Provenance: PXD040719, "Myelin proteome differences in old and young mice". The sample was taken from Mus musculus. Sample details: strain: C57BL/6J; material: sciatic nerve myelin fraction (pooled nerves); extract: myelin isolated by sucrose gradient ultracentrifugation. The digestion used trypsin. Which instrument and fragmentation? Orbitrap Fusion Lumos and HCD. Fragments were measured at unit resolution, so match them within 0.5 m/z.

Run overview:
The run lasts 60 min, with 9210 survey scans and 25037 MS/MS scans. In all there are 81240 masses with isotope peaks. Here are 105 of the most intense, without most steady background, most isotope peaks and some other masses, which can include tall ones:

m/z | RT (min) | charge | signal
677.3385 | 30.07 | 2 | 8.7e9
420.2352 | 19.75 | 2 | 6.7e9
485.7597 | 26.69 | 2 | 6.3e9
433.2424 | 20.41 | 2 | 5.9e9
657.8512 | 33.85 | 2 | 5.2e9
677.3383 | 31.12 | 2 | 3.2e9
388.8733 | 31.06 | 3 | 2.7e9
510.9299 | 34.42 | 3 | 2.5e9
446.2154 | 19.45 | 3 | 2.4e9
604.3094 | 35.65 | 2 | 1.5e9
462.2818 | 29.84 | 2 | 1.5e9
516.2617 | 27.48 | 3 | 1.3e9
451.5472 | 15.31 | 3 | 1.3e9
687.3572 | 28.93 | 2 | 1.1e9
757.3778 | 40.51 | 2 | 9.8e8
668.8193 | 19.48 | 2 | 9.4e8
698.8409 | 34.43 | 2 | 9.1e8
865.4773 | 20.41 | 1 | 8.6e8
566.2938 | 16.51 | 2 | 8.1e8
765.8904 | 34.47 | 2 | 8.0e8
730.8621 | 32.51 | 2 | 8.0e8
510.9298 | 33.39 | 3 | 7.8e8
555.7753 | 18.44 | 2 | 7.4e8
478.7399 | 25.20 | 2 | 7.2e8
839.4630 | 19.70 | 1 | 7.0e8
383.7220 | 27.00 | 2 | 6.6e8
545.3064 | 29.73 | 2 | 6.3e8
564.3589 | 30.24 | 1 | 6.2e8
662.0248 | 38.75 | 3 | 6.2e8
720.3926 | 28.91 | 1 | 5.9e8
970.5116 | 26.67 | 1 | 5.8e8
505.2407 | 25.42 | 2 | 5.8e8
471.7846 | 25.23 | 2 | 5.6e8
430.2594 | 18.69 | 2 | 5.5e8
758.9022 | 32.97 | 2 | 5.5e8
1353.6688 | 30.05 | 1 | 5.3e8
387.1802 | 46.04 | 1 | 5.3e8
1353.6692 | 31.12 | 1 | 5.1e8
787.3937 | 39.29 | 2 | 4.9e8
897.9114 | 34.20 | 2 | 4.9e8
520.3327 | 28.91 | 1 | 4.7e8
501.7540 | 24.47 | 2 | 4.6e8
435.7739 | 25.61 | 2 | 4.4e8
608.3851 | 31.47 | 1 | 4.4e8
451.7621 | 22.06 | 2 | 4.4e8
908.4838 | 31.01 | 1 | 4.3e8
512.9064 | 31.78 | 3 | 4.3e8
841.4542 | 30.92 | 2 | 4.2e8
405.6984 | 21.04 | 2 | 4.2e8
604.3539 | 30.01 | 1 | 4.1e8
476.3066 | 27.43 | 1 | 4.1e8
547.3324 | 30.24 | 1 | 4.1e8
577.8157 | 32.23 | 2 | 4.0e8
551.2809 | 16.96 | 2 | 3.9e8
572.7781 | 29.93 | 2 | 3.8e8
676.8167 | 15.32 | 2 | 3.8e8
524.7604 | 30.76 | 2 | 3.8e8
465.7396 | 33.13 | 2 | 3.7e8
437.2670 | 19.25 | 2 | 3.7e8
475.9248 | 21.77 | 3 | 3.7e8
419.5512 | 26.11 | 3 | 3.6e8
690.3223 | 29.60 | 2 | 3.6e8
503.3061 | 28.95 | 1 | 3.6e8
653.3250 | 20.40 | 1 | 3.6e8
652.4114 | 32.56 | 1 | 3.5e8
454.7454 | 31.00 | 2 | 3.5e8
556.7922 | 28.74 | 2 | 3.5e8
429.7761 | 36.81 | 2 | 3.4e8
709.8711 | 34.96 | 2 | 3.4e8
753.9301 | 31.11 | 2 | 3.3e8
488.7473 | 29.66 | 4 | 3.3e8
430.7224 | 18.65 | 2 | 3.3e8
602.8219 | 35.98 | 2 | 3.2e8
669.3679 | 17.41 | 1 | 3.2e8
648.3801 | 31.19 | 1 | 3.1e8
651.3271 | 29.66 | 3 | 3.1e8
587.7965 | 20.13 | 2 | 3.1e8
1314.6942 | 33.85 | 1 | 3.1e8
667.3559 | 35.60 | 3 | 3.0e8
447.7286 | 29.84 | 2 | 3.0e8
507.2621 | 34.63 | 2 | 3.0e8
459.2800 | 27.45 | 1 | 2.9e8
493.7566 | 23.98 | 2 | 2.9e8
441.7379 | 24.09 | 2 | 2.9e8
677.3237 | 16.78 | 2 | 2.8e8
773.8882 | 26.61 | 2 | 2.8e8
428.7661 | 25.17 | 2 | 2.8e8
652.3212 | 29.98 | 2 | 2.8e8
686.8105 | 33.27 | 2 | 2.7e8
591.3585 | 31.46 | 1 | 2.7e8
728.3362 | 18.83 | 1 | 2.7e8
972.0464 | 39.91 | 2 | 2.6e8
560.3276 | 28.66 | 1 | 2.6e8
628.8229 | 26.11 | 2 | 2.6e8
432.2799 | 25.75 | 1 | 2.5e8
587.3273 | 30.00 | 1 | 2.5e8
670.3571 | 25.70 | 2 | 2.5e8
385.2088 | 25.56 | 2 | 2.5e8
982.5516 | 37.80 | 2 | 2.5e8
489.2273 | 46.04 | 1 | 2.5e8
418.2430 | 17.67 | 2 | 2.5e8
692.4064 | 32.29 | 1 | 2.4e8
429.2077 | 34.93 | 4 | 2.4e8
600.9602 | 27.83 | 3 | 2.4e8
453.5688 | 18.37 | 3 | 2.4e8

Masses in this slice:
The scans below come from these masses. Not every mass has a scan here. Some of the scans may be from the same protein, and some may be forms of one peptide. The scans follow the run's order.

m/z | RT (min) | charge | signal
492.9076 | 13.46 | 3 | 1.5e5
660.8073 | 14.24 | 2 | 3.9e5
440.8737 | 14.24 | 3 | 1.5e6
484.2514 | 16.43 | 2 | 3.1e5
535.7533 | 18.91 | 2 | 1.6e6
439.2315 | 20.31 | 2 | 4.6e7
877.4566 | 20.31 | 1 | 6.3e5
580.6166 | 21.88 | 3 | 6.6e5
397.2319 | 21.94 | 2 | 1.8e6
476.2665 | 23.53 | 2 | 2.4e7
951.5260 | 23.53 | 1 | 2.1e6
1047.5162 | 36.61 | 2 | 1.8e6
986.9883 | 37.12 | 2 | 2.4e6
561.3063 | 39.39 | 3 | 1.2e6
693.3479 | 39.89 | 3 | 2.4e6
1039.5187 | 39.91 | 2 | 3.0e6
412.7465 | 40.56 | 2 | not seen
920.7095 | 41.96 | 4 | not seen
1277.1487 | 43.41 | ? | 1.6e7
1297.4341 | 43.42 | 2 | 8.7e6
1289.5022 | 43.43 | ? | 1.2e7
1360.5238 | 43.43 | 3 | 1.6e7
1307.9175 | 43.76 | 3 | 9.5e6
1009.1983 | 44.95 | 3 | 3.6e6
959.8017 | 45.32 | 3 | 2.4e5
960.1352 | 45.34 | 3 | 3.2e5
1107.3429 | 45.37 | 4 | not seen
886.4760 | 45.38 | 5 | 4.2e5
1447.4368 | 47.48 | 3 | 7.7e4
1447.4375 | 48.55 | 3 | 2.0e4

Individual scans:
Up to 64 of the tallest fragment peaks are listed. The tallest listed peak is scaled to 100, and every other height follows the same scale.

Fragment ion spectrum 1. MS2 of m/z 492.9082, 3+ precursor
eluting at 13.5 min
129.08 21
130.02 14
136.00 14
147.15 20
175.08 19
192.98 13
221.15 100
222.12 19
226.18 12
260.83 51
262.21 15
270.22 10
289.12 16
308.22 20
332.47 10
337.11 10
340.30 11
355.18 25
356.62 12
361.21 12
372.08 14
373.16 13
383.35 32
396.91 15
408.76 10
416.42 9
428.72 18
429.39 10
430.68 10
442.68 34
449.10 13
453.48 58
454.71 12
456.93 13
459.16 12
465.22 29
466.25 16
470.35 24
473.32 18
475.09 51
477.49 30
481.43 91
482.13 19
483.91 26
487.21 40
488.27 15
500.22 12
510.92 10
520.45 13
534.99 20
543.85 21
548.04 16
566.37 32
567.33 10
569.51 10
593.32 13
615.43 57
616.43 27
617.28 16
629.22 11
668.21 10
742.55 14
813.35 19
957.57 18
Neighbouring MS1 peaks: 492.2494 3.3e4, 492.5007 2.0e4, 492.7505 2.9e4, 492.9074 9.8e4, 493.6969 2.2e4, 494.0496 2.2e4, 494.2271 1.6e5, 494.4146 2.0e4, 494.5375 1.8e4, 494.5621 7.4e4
Best hit: RIIHGSGYSDEDK, 99%
Annotation: 129.08 a1 or y1-H2O, 136.00 immonium Y, 147.15 y1, 260.83 b4 2+, 262.21 y2, 270.22 b2, 361.21 b7 2+, 383.35 b3, 442.68 b8 2+, 477.49 b9-H2O 2+, 487.21 precursor-H2O 3+, 520.45 b4, 543.85 b10 2+, 548.04 y10 2+, 593.32 y5, 813.35 y7, 957.57 y9

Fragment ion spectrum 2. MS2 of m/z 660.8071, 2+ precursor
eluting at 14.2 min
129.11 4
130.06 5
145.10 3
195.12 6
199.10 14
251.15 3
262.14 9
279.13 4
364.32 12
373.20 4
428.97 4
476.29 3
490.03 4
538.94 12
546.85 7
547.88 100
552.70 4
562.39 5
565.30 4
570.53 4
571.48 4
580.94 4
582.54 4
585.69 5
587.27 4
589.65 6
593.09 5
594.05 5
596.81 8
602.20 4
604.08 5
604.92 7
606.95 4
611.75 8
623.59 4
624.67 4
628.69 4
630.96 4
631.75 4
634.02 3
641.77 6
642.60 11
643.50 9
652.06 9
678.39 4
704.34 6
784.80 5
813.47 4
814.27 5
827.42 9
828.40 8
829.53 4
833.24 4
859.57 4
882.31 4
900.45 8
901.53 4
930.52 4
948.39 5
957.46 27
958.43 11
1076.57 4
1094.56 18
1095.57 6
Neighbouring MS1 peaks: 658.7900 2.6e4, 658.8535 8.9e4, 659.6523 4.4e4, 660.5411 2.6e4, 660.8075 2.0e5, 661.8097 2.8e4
Relative to scan 1, this peptide measures about 156.10 Da lighter. Recurring here: scan 1's y2, y7, y9 and y10 2+. Shifted by that mass: that scan's b4 to 364.32 (b3 here).
Best hit: IIHGSGYSDEDK, 99%
Annotation: 129.11 y1-H2O, 130.06 y1-NH3, 262.14 y2, 364.32 b3, 373.20 y3-H2O, 538.94 y10-H2O 2+, 547.88 y10 2+, 565.30 b6, 652.06 precursor-H2O 2+, 813.47 y7, 900.45 y8, 901.53 y8 M+1, 930.52 b9, 957.46 y9, 958.43 y9 M+1, 1076.57 y10-H2O, 1094.56 y10, 1095.57 y10 M+1

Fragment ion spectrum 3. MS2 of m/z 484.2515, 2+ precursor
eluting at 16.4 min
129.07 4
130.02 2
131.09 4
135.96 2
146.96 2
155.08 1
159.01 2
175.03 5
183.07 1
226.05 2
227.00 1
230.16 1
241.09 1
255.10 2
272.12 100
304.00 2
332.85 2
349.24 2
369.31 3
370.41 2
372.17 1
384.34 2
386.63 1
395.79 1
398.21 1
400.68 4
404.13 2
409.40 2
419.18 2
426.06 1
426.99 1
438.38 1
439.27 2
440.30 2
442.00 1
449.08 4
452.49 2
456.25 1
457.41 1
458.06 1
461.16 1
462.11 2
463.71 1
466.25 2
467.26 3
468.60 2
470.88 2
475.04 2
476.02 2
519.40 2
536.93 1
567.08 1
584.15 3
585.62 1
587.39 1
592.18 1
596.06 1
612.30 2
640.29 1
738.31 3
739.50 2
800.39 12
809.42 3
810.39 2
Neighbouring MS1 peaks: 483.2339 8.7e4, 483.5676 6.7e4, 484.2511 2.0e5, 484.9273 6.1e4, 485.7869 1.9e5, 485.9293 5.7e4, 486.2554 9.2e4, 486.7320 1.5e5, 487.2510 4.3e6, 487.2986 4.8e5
Best hit: RDPEPTPR, 30%
Annotation: 129.07 a1, 175.03 y1, 272.12 y2 or b2, 369.31 b3

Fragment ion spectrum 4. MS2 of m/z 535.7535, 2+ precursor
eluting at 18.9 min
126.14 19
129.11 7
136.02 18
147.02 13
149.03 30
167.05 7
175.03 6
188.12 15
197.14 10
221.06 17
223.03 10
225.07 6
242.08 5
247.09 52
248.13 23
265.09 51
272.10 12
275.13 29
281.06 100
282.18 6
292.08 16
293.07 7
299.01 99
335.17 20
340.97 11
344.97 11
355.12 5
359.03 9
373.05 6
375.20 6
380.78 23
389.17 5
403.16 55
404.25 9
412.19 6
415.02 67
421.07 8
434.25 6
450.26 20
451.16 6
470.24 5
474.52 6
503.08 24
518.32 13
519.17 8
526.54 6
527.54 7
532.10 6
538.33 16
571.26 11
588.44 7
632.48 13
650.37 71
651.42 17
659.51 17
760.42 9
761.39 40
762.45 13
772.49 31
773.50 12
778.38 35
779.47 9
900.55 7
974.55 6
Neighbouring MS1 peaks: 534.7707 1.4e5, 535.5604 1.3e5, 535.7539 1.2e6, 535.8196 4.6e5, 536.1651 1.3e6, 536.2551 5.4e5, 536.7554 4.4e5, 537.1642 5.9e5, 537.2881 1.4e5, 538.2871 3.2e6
Best hit: EYQLSDSTK, 95%
Annotation: 129.11 y1-H2O, 136.02 immonium Y, 147.02 y1, 248.13 y2, 265.09 a2, 275.13 b2-H2O, 293.07 b2, 335.17 y3, 380.78 y7-H2O 2+, 403.16 b3-H2O, 404.25 b3-H2O M+1, 421.07 b3, 450.26 y4, 451.16 y4 M+1, 650.37 y6, 651.42 y6 M+1, 760.42 y7-H2O, 761.39 y7-NH3, 762.45 y7-NH3 M+1, 778.38 y7, 779.47 y7 M+1

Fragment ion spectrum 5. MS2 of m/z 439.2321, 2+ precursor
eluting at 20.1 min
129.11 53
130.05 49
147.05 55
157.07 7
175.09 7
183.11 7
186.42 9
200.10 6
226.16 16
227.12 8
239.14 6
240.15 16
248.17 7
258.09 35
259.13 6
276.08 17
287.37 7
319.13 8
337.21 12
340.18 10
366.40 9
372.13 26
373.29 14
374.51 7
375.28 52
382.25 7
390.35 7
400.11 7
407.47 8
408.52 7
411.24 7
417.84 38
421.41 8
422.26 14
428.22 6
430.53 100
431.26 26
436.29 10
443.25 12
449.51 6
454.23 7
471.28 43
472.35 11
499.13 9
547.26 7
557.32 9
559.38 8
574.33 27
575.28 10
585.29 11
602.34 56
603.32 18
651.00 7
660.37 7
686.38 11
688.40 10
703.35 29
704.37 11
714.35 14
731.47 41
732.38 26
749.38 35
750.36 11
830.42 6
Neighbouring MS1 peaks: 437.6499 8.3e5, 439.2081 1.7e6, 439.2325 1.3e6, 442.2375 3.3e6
Best hit: QM(ox)AVREK, 90%
Annotation: 129.11 y1-H2O, 147.05 y1, 248.17 a2, 258.09 b2-H2O, 276.08 b2 or y2, 319.13 a3, 366.40 b6 2+ or y6-H2O 2+, 375.28 y6 2+, 428.22 b4-H2O, 430.53 precursor-H2O 2+, 574.33 a5, 585.29 b5-NH3 or y5-NH3, 602.34 y5, 603.32 y5 M+1, 703.35 a6, 714.35 b6-NH3, 731.47 b6, 749.38 y6, 750.36 y6 M+1

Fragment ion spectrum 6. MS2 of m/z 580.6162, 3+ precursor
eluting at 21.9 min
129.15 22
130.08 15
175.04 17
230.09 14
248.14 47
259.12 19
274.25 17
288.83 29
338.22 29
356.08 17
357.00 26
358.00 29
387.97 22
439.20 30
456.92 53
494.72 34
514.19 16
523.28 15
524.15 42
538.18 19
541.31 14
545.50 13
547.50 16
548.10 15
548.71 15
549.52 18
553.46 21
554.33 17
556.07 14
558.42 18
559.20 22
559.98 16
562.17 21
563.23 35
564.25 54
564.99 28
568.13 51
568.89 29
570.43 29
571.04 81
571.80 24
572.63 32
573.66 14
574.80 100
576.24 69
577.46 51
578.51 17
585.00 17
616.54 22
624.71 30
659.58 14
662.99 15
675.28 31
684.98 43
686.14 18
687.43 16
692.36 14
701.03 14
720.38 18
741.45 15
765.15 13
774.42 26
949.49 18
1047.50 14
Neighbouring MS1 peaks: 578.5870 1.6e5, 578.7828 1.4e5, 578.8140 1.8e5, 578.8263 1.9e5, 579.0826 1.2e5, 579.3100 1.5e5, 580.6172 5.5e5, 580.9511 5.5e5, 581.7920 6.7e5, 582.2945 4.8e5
Best hit: EEIHNN(deam)VEVVHTYR, 50%; EEIHN(deam)NVEVVHTYR, 45%
The doubt is over which residue is modified.
Annotation (top candidate): 175.04 y1, 259.12 b2, 288.83 y4 2+, 338.22 y2, 439.20 y3, 456.92 y11 3+, 494.72 y12 3+, 559.20 y4-NH3 or y9 2+, 574.80 precursor-H2O 3+, 576.24 y4, 616.54 y10 2+, 675.28 y5, 684.98 y11 2+, 741.45 y12 2+, 774.42 y6

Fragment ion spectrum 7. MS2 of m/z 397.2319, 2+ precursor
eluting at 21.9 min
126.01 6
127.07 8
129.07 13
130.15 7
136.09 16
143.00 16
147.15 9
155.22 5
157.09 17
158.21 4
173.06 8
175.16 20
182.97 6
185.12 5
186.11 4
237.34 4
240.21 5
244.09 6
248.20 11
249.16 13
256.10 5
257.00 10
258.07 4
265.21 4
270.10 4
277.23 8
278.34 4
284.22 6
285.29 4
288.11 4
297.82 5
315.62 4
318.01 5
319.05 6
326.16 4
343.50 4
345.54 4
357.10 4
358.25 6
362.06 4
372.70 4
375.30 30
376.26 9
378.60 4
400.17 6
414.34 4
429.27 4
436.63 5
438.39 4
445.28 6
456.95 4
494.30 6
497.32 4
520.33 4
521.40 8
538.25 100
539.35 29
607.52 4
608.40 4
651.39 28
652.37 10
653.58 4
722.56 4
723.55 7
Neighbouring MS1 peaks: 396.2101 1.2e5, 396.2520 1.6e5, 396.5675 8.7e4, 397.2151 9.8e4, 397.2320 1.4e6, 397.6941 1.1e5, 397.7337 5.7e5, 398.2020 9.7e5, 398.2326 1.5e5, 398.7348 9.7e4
Best hit: AAIYTVR, 99%
Annotation: 136.09 immonium Y, 143.00 b2, 157.09 y1-H2O, 175.16 y1, 358.25 y3-NH3, 375.30 y3, 376.26 y3 M+1, 538.25 y4, 539.35 y4 M+1, 651.39 y5, 652.37 y5 M+1, 722.56 y6

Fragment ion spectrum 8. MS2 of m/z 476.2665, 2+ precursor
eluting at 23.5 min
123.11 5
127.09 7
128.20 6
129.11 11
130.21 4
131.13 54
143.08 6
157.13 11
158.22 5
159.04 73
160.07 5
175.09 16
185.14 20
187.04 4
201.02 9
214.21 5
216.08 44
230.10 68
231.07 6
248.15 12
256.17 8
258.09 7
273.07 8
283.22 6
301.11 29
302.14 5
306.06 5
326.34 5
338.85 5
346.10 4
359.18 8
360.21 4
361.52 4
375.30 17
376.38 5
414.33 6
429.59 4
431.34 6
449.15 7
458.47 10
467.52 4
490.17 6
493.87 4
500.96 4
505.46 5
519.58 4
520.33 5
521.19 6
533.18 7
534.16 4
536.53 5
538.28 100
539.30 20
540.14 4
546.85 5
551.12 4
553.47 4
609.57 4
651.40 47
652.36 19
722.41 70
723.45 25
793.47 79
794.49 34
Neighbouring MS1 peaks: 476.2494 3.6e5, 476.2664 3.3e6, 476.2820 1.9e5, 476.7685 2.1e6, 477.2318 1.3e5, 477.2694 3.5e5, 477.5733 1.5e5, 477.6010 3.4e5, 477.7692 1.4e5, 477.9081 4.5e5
Relative to scan 7, the neutral mass is about 158.07 Da heavier. Recurring here: scan 7's y1, y3, y4, y5 and y6. Shifted by that mass: that scan's b2 to 301.11 (b4 here).
Best hit: SAAAIYTVR, 99%
Annotation: 131.13 a2, 157.13 y1-H2O, 159.04 b2, 175.09 y1, 230.10 b3, 256.17 y2-H2O, 283.22 b4-H2O, 301.11 b4, 375.30 y3, 376.38 y3 M+1, 414.33 b5, 520.33 y4-H2O, 538.28 y4, 539.30 y4 M+1, 651.40 y5, 652.36 y5 M+1, 722.41 y6, 723.45 y6 M+1, 793.47 y7, 794.49 y7 M+1

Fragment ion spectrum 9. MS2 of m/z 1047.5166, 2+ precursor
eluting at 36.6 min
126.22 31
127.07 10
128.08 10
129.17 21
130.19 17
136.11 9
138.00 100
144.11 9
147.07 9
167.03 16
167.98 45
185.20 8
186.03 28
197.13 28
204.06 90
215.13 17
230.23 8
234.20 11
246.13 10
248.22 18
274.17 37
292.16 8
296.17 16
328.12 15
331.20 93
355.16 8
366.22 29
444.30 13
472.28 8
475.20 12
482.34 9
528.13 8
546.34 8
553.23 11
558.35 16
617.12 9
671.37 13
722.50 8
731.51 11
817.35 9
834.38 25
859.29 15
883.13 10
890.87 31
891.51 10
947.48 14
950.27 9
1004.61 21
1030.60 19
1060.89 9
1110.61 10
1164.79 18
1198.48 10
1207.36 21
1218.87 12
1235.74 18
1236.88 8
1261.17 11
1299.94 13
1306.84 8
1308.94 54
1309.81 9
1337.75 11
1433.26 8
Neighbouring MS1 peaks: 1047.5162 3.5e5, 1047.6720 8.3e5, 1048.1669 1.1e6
Best hit: LTVPDDM(ox)AANCIYLNIPSK, 99%
Annotation: 129.17 y1-H2O, 136.11 immonium Y, 147.07 y1, 197.13 b2-H2O, 215.13 b2, 234.20 y2, 296.17 b3-H2O, 331.20 y3, 444.30 y4, 558.35 y5, 671.37 y6, 817.35 y7-NH3, 834.38 y7, 859.29 b8, 890.87 y16 2+, 947.48 y8, 1164.79 y10, 1235.74 y11, 1236.88 y11 M+1, 1306.84 y12

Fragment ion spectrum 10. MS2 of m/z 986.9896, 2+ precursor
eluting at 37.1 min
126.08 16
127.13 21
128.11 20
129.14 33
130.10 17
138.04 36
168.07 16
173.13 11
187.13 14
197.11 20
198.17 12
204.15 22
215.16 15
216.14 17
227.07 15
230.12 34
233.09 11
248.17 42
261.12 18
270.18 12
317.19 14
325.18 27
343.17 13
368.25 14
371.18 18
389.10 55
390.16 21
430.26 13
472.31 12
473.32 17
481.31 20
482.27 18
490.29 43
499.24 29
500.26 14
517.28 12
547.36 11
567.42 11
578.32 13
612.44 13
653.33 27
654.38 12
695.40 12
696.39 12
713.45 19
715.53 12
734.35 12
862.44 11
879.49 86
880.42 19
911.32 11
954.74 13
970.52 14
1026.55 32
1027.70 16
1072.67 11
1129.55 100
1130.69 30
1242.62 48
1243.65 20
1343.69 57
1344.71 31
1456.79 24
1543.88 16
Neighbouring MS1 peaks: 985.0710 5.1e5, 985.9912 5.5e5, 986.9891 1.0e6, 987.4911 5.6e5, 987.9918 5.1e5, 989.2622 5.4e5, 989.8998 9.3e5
Best hit: ITQSSLTICFPEYTGANK, 99%
Annotation: 129.14 y1-H2O, 187.13 a2, 197.11 b2-H2O, 215.16 b2, 261.12 y2, 325.18 b3-H2O, 343.17 b3, 371.18 y4-H2O, 389.10 y4, 430.26 b4, 472.31 y5-H2O, 473.32 y5-NH3, 490.29 y5, 499.24 b5-H2O, 517.28 b5, 612.44 b6-H2O, 653.33 y6, 654.38 y6 M+1, 713.45 b7-H2O, 862.44 y8-NH3, 879.49 y8, 880.42 y8 M+1, 1026.55 y9, 1027.70 y9 M+1, 1129.55 y10, 1130.69 y10 M+1, 1242.62 y11, 1243.65 y11 M+1, 1343.69 y12, 1344.71 y12 M+1, 1456.79 y13, 1543.88 y14

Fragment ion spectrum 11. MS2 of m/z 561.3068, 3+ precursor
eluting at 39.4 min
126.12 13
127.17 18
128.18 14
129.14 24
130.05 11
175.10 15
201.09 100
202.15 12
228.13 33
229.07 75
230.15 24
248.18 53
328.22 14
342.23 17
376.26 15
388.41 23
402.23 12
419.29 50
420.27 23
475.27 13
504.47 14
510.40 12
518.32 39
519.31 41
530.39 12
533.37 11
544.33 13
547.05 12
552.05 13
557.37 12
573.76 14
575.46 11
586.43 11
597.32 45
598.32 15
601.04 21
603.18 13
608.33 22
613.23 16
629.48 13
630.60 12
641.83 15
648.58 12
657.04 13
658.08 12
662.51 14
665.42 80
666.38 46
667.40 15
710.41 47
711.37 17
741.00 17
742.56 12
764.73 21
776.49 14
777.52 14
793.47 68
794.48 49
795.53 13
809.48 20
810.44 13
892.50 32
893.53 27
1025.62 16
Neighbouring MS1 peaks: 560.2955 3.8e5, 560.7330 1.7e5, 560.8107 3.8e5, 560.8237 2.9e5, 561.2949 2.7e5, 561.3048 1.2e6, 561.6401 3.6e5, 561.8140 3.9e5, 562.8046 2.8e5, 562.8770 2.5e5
Best hit: AGAGLSSLCLVLSTRPH, 90%
Annotation: 127.17 y2 2+, 129.14 b2, 510.40 y4, 544.33 b7, 597.32 y5, 598.32 y5 M+1, 613.23 y11 2+, 657.04 y12 2+, 710.41 y6, 711.37 y6 M+1, 777.52 y15 2+, 809.48 y7, 810.44 y7 M+1, 1025.62 y9

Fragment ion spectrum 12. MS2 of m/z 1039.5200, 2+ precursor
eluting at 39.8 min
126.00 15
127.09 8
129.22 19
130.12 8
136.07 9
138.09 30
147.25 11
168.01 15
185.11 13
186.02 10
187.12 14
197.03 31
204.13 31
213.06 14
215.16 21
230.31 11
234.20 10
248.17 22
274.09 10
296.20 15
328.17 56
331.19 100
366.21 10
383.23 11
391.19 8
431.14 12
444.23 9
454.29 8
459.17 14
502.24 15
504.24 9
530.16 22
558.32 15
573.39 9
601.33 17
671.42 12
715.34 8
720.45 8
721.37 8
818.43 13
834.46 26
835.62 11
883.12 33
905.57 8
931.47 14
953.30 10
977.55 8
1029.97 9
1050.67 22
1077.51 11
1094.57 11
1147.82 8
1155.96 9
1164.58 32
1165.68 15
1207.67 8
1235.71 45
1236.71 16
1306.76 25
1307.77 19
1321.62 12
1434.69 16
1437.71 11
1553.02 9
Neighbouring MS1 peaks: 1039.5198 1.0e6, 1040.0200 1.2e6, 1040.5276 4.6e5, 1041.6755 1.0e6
Against scan 9, this peptide measures about 15.99 Da lighter. Recurring here: scan 9's y3, y4, y5, y6, y7, y10, y11 and y12. Shifted by that mass, divided by the ion's charge: that scan's y16 2+ to 883.12.
Best hit: LTVPDDMAANCIYLNIPSK, 99%
Annotation: 136.07 immonium Y, 147.25 y1, 187.12 a2, 197.03 b2-H2O, 215.16 b2, 234.20 y2, 296.20 b3-H2O, 331.19 y3, 383.23 a4, 444.23 y4, 558.32 y5, 671.42 y6, 834.46 y7, 835.62 y7 M+1, 883.12 y16 2+, 1050.67 y9, 1164.58 y10, 1165.68 y10 M+1, 1235.71 y11, 1236.71 y11 M+1, 1306.76 y12, 1307.77 y12 M+1, 1437.71 y13

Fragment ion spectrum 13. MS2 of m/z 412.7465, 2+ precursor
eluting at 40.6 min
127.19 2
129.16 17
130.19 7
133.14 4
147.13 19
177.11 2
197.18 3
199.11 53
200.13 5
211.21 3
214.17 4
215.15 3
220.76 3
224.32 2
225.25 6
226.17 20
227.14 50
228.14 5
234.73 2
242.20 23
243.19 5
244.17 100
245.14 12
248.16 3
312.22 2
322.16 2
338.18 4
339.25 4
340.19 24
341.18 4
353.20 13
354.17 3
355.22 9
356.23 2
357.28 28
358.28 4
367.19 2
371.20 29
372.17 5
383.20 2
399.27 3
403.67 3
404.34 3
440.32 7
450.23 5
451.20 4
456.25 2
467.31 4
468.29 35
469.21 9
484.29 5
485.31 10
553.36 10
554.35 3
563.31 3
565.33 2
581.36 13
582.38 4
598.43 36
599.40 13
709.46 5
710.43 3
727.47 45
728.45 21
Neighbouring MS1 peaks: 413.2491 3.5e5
Best hit: PEIQLPK, 60%; EPIQLPK, 15%
These differ by one swap of neighbours.
Annotation (top candidate): 129.16 y1-H2O, 147.13 y1, 199.11 a2, 226.17 y2-H2O, 227.14 b2, 244.17 y2, 312.22 a3, 322.16 b3-H2O, 339.25 y3-H2O, 340.19 b3, 355.22 y6-H2O 2+, 357.28 y3, 358.28 y3 M+1, 440.32 a4, 450.23 b4-H2O, 468.29 b4, 469.21 b4 M+1, 485.31 y4, 553.36 a5, 563.31 b5-H2O, 581.36 b5, 582.38 b5 M+1, 598.43 y5, 599.40 y5 M+1, 709.46 y6-H2O, 727.47 y6, 728.45 y6 M+1

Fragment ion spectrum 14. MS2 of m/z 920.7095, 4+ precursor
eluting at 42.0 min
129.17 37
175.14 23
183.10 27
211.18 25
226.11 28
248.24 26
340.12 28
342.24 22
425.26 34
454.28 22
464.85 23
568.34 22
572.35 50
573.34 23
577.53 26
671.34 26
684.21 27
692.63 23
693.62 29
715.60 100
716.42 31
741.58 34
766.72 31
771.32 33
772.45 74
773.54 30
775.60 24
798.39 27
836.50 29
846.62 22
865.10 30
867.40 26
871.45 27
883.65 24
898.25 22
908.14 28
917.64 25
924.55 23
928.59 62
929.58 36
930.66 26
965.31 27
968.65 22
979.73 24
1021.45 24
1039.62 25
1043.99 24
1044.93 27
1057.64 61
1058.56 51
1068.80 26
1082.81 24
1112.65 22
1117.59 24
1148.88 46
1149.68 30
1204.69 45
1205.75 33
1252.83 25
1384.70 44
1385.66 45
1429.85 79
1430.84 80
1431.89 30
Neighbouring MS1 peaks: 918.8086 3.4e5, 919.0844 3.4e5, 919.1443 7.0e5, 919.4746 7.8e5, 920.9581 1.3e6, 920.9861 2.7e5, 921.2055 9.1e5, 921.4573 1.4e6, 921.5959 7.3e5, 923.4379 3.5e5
Best hit: GMNALHVLEM(ox)SANPLENNGIEPGAFEGVTVFHIR, 85%; GM(ox)NALHVLEMSANPLENNGIEPGAFEGVTVFHIR, 10%
The doubt is over which residue is modified.
Annotation (top candidate): 175.14 y1, 425.26 y3, 464.85 y8 2+, 572.35 y4, 573.34 y4 M+1, 671.34 y5, 715.60 y13 2+, 741.58 b14 2+, 772.45 y6, 773.54 y6 M+1, 798.39 b15 2+ or y22-H2O 3+, 836.50 b8, 865.10 y16 2+, 871.45 y7, 928.59 y8, 929.58 y8 M+1, 1039.62 y9-H2O, 1043.99 y19 2+, 1057.64 y9, 1058.56 y9 M+1, 1112.65 b10, 1148.88 y21 2+, 1204.69 y10, 1384.70 b13, 1385.66 b13 M+1, 1429.85 y13, 1430.84 y13 M+1

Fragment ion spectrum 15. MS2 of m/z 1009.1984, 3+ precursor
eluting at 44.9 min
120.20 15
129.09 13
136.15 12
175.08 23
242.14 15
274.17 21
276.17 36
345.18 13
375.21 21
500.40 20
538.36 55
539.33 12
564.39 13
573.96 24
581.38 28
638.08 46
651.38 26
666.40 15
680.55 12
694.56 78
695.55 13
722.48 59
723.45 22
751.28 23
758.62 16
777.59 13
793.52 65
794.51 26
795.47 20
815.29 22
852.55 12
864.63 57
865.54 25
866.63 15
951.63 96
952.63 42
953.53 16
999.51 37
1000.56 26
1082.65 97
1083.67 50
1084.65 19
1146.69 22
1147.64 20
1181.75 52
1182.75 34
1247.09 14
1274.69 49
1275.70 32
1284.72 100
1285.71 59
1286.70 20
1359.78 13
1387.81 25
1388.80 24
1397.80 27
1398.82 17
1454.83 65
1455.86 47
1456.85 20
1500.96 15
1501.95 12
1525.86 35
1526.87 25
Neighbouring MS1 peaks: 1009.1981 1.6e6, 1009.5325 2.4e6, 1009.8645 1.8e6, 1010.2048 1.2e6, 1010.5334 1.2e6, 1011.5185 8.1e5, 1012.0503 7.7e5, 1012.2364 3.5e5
Against scan 8, the neutral mass is about 2074.05 Da heavier. Recurring here: that scan's y1, y3, y4, y5, y6 and y7.
Best hit: GGRFYITGFFQILAGLCVMSAAAIYTVR, 99%
Annotation: 120.20 immonium F, 136.15 immonium Y, 175.08 y1, 274.17 y2, 375.21 y3, 500.40 b9 2+, 538.36 y4, 539.33 y4 M+1, 564.39 b5-NH3, 573.96 b10 2+, 581.38 b5, 638.08 b11 2+, 651.38 y5, 666.40 a6, 694.56 b12 2+ or b6, 722.48 y6, 723.45 y6 M+1, 751.28 b13 2+, 777.59 b14-H2O 2+ or b7-H2O, 793.52 y7, 794.51 y7 M+1, 815.29 b15 2+, 852.55 b8, 864.63 y8, 865.54 y8 M+1, 951.63 y9, 952.63 y9 M+1, 999.51 b9, 1000.56 b9 M+1, 1082.65 y10, 1083.67 y10 M+1, 1146.69 b10, 1147.64 b10 M+1, 1181.75 y11, 1182.75 y11 M+1, 1274.69 b11, 1275.70 b11 M+1, 1284.72 y12, 1285.71 y12 M+1, 1359.78 a12, 1387.81 b12, 1388.80 b12 M+1, 1397.80 y13, 1398.82 y13 M+1, 1454.83 y14, 1455.86 y14 M+1, 1500.96 b13, 1501.95 b13 M+1, 1525.86 y15, 1526.87 y15 M+1

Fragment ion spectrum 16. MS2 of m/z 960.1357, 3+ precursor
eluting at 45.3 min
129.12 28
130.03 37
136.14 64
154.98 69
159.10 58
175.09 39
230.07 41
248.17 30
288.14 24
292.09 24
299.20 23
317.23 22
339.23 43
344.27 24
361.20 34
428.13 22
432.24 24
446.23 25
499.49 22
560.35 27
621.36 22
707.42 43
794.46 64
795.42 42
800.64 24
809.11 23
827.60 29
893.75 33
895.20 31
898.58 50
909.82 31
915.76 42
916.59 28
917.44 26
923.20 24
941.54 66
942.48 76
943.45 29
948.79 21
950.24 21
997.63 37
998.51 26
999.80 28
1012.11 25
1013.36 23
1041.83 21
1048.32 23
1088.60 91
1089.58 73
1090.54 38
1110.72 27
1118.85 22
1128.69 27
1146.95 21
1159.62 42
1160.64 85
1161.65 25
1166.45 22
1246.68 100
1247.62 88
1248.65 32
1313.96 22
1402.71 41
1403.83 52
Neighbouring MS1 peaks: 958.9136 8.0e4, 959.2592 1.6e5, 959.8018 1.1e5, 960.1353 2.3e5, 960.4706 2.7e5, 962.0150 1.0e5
Best hit: SAASFFACLVMIAYGVSAFFSFQAWR picked at isotope +1, 99%
Annotation: 136.14 immonium Y, 175.09 y1, 230.07 b3, 299.20 b4-H2O, 317.23 b4, 344.27 y2-NH3, 361.20 y2, 432.24 y3, 446.23 b5-H2O, 499.49 b10 2+, 560.35 y4, 621.36 b12 2+, 707.42 y5, 794.46 y6, 795.42 y6 M+1, 898.58 b9, 941.54 y7, 997.63 b10, 998.51 b10 M+1, 1088.60 y8, 1089.58 y8 M+1, 1128.69 b11, 1159.62 y9, 1246.68 y10, 1247.62 y10 M+1, 1402.71 y12

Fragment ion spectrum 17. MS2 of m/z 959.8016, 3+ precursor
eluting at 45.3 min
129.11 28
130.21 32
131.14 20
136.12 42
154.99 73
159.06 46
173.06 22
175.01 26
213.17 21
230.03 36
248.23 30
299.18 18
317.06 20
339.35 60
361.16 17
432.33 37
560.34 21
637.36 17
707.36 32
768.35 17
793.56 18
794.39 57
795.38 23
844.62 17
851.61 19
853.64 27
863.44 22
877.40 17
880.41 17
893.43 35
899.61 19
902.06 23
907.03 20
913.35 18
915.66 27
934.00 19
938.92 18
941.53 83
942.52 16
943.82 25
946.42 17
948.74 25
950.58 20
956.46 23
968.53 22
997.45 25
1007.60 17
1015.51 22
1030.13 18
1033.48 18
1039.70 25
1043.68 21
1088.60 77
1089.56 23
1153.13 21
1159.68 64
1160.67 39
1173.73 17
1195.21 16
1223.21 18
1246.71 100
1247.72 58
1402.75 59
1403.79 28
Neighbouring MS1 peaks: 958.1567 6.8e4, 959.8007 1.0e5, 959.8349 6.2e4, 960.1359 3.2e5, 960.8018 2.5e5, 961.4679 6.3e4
Best hit: SAASFFACLVMIAYGVSAFFSFQAWR, 99%
Annotation: 136.12 immonium Y, 175.01 y1, 230.03 b3, 299.18 b4-H2O, 317.06 b4, 361.16 y2, 432.33 y3, 560.34 y4, 707.36 y5, 794.39 y6, 795.38 y6 M+1, 880.41 b9-H2O, 941.53 y7, 942.52 y7 M+1, 997.45 b10, 1033.48 b20-H2O 2+, 1088.60 y8, 1089.56 y8 M+1, 1159.68 y9 or b22 2+, 1246.71 y10, 1247.72 y10 M+1, 1402.75 y12, 1403.79 y12 M+1

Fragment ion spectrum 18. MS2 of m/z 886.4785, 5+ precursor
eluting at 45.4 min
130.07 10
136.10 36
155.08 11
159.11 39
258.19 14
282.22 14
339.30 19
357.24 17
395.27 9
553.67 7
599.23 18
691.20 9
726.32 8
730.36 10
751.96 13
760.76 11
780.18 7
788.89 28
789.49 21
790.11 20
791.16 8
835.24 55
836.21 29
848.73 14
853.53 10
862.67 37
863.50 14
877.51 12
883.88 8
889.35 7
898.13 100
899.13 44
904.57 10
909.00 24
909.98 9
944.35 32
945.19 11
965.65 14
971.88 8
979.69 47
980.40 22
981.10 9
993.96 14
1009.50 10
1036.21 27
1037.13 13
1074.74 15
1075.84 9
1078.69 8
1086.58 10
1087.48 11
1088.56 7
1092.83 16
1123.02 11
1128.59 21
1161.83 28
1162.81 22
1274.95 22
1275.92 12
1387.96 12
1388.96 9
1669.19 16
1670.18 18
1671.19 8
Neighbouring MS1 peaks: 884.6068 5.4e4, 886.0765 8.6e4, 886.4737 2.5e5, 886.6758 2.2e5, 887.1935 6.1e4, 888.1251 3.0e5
Best hit: HSEWHVNTDYSYGFAYILAWVAFPLALLSGIIYVILRK picked at isotope +2, 90%; HSEWHVN(deam)TDYSYGFAYILAWVAFPLALLSGIIYVILRK picked at isotope +1, 5%
Either deamidation, or the instrument picked a heavier isotope.
Annotation (top candidate): 130.07 y1-NH3, 136.10 immonium Y, 159.11 immonium W, 339.30 b5 2+, 553.67 b9 2+, 730.36 y13 2+, 760.76 b12 2+, 788.89 b13 2+, 835.24 y15 2+, 862.67 b14 2+, 898.13 b15 2+, 904.57 y7, 909.00 y16 2+, 944.35 y17 2+, 979.69 b16 2+, 993.96 y18 2+, 1036.21 b17 2+, 1074.74 y9, 1075.84 y9 M+1, 1086.58 y19 2+, 1092.83 b18 2+, 1161.83 y10, 1162.81 y10 M+1, 1274.95 y11, 1275.92 y11 M+1, 1387.96 y12, 1388.96 y12 M+1, 1669.19 y15, 1670.18 y15 M+1

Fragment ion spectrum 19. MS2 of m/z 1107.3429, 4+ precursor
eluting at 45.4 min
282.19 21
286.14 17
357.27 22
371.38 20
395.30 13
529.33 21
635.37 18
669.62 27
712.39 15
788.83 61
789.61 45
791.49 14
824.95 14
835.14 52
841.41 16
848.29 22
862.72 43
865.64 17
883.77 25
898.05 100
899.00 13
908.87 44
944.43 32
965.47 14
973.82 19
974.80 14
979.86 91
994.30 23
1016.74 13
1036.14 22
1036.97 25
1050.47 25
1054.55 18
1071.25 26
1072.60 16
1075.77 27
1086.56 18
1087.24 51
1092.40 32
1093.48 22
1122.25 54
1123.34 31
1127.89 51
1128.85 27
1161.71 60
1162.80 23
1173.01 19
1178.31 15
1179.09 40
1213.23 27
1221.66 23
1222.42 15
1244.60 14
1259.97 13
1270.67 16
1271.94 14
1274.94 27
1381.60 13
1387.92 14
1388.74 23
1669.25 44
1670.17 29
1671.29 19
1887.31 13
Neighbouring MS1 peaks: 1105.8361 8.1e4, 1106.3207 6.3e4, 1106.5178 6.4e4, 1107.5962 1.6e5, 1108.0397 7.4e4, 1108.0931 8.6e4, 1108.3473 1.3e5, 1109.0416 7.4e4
Best hit: HSEWHVNTDYSYGFAYILAWVAFPLALLSGIIYVILRK, 90%
Annotation: 529.33 y4, 635.37 b10 2+, 788.83 b13 2+, 791.49 y6, 835.14 y15 2+, 862.72 b14 2+, 898.05 b15 2+, 908.87 y16 2+, 944.43 y17 2+, 979.86 b16 2+, 1036.14 b17 2+, 1086.56 y19 2+, 1092.40 b18 2+, 1122.25 y20 2+, 1127.89 b19 2+, 1161.71 y10, 1162.80 y10 M+1, 1179.09 y21 2+, 1270.67 b21 2+, 1274.94 y11, 1387.92 y12, 1669.25 y15, 1670.17 y15 M+1, 1887.31 y17

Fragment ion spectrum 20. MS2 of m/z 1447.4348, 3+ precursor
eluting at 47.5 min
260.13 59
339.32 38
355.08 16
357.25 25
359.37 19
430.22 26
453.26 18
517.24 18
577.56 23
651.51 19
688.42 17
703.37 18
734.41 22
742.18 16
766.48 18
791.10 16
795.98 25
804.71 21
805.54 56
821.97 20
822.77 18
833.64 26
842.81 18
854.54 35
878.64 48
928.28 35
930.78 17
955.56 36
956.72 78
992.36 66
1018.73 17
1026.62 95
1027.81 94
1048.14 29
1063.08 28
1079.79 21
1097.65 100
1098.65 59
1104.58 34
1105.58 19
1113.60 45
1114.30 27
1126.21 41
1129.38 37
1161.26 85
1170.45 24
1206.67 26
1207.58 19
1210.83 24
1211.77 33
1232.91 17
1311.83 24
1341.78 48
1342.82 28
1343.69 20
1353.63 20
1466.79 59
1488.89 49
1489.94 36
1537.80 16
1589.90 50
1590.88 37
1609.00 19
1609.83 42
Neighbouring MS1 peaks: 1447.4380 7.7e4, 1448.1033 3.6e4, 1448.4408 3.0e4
Best hit: TAEFQMTFHLFIAAFVGAAATLVSLLTFMIAATYNFAVLK, 99%
Annotation: 260.13 y2, 359.37 y3, 430.22 y4, 577.56 y5, 854.54 y7, 878.64 b15 2+, 928.28 b16 2+, 955.56 y8, 956.72 b17 2+, 992.36 b18 2+, 1026.62 y9, 1063.08 b20 2+, 1097.65 y10, 1098.65 y10 M+1, 1104.58 b21-H2O 2+, 1113.60 b21 2+, 1129.38 y32 3+, 1161.26 b22-H2O 2+, 1170.45 b22 2+, 1206.67 b10, 1207.58 b10 M+1, 1210.83 y11 or b23-H2O 2+, 1211.77 y34 3+, 1341.78 y12, 1342.82 y12 M+1, 1353.63 b11, 1466.79 b12, 1488.89 y13, 1489.94 y13 M+1, 1537.80 b13, 1589.90 y14, 1590.88 y14 M+1

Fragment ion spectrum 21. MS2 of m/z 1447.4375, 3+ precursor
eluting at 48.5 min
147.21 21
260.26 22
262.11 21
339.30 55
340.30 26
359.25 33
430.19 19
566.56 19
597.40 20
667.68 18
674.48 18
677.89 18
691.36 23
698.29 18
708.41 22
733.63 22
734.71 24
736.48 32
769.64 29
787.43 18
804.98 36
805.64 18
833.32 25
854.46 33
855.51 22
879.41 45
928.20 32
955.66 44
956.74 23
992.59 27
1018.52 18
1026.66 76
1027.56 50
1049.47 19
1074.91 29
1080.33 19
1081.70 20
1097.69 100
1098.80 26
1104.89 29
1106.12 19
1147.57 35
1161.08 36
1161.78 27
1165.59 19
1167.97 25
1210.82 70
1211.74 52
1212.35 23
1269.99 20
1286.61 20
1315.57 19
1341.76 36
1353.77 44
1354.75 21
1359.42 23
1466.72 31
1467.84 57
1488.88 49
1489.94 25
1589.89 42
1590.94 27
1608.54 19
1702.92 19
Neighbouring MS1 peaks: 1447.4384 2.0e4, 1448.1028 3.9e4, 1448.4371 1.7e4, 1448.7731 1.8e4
Same precursor as scan 20. The peaks in common include scan 20's y3, y7, y8, y9, y10, y12, y13 and y14.
Best hit: TAEFQMTFHLFIAAFVGAAATLVSLLTFMIAATYNFAVLK, 99%
Annotation: 147.21 y1, 260.26 y2, 359.25 y3, 674.48 y6-NH3, 691.36 b6-NH3 or y6, 708.41 b6, 769.64 b13 2+, 804.98 b14 2+, 854.46 y7, 855.51 y7 M+1, 928.20 b16 2+, 955.66 y8, 1026.66 y9, 1027.56 y9 M+1, 1097.69 y10, 1098.80 y10 M+1, 1210.82 y11, 1211.74 y11 M+1, 1341.76 y12, 1353.77 b11, 1354.75 b11 M+1, 1466.72 b12, 1488.88 y13, 1489.94 y13 M+1, 1589.89 y14, 1590.94 y14 M+1, 1702.92 y15

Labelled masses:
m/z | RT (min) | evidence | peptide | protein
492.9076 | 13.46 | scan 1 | RIIHGSGYSDEDK | Gnaq
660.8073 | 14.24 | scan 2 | IIHGSGYSDEDK | Gnaq
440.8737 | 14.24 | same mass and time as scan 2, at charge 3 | IIHGSGYSDEDK | Gnaq
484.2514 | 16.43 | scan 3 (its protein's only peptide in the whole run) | RDPEPTPR (only a guess) | Rassf5, if the peptide is right (rests on one peptide)
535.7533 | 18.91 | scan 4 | EYQLSDSTK | Gnaq
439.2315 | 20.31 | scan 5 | QM(ox)AVREK | Hars1
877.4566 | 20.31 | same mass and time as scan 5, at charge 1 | QM(ox)AVREK | Hars1
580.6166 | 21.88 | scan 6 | EEIHNN(deam)VEVVHTYR (site uncertain) | Ndrg1
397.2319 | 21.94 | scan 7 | AAIYTVR | Pmp22
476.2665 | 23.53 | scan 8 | SAAAIYTVR | Pmp22
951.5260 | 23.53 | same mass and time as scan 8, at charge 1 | SAAAIYTVR | Pmp22
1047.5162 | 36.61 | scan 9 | LTVPDDM(ox)AANCIYLNIPSK | Ddah1
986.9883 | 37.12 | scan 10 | ITQSSLTICFPEYTGANK | Gnai2
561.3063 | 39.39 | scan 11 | AGAGLSSLCLVLSTRPH | Ddah2
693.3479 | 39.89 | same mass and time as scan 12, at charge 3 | LTVPDDMAANCIYLNIPSK | Ddah1
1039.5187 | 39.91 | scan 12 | LTVPDDMAANCIYLNIPSK | Ddah1
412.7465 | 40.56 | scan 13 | PEIQLPK (uncertain) | -
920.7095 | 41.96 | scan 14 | GMNALHVLEM(ox)SANPLENNGIEPGAFEGVTVFHIR (site uncertain) | Aspn
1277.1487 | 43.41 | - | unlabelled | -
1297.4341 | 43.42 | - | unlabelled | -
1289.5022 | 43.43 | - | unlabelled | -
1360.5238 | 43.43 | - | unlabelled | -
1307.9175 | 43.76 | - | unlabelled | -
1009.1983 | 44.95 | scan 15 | GGRFYITGFFQILAGLCVMSAAAIYTVR | Pmp22
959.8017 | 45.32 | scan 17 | SAASFFACLVMIAYGVSAFFSFQAWR | Pllp
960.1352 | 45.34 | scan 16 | SAASFFACLVMIAYGVSAFFSFQAWR picked at isotope +1 | Pllp
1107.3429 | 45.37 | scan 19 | HSEWHVNTDYSYGFAYILAWVAFPLALLSGIIYVILRK | Pmp22
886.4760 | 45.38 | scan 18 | HSEWHVNTDYSYGFAYILAWVAFPLALLSGIIYVILRK picked at isotope +2 | Pmp22
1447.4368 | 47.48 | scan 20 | TAEFQMTFHLFIAAFVGAAATLVSLLTFMIAATYNFAVLK | Plp1
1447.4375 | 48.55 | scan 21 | TAEFQMTFHLFIAAFVGAAATLVSLLTFMIAATYNFAVLK | Plp1

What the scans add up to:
- Scans 1, 2 and 4: 3 peptides of Guanine nucleotide-binding protein G(q) subunit alpha (Gnaq, P21279). These scans cover residues 60-72 and 150-158 of its 359 residues.
- Scans 7, 8, 15, 18 and 19: 4 peptides of Peripheral myelin protein 22 (Pmp22, P16646). These scans cover residues 93-158 of its 161 residues.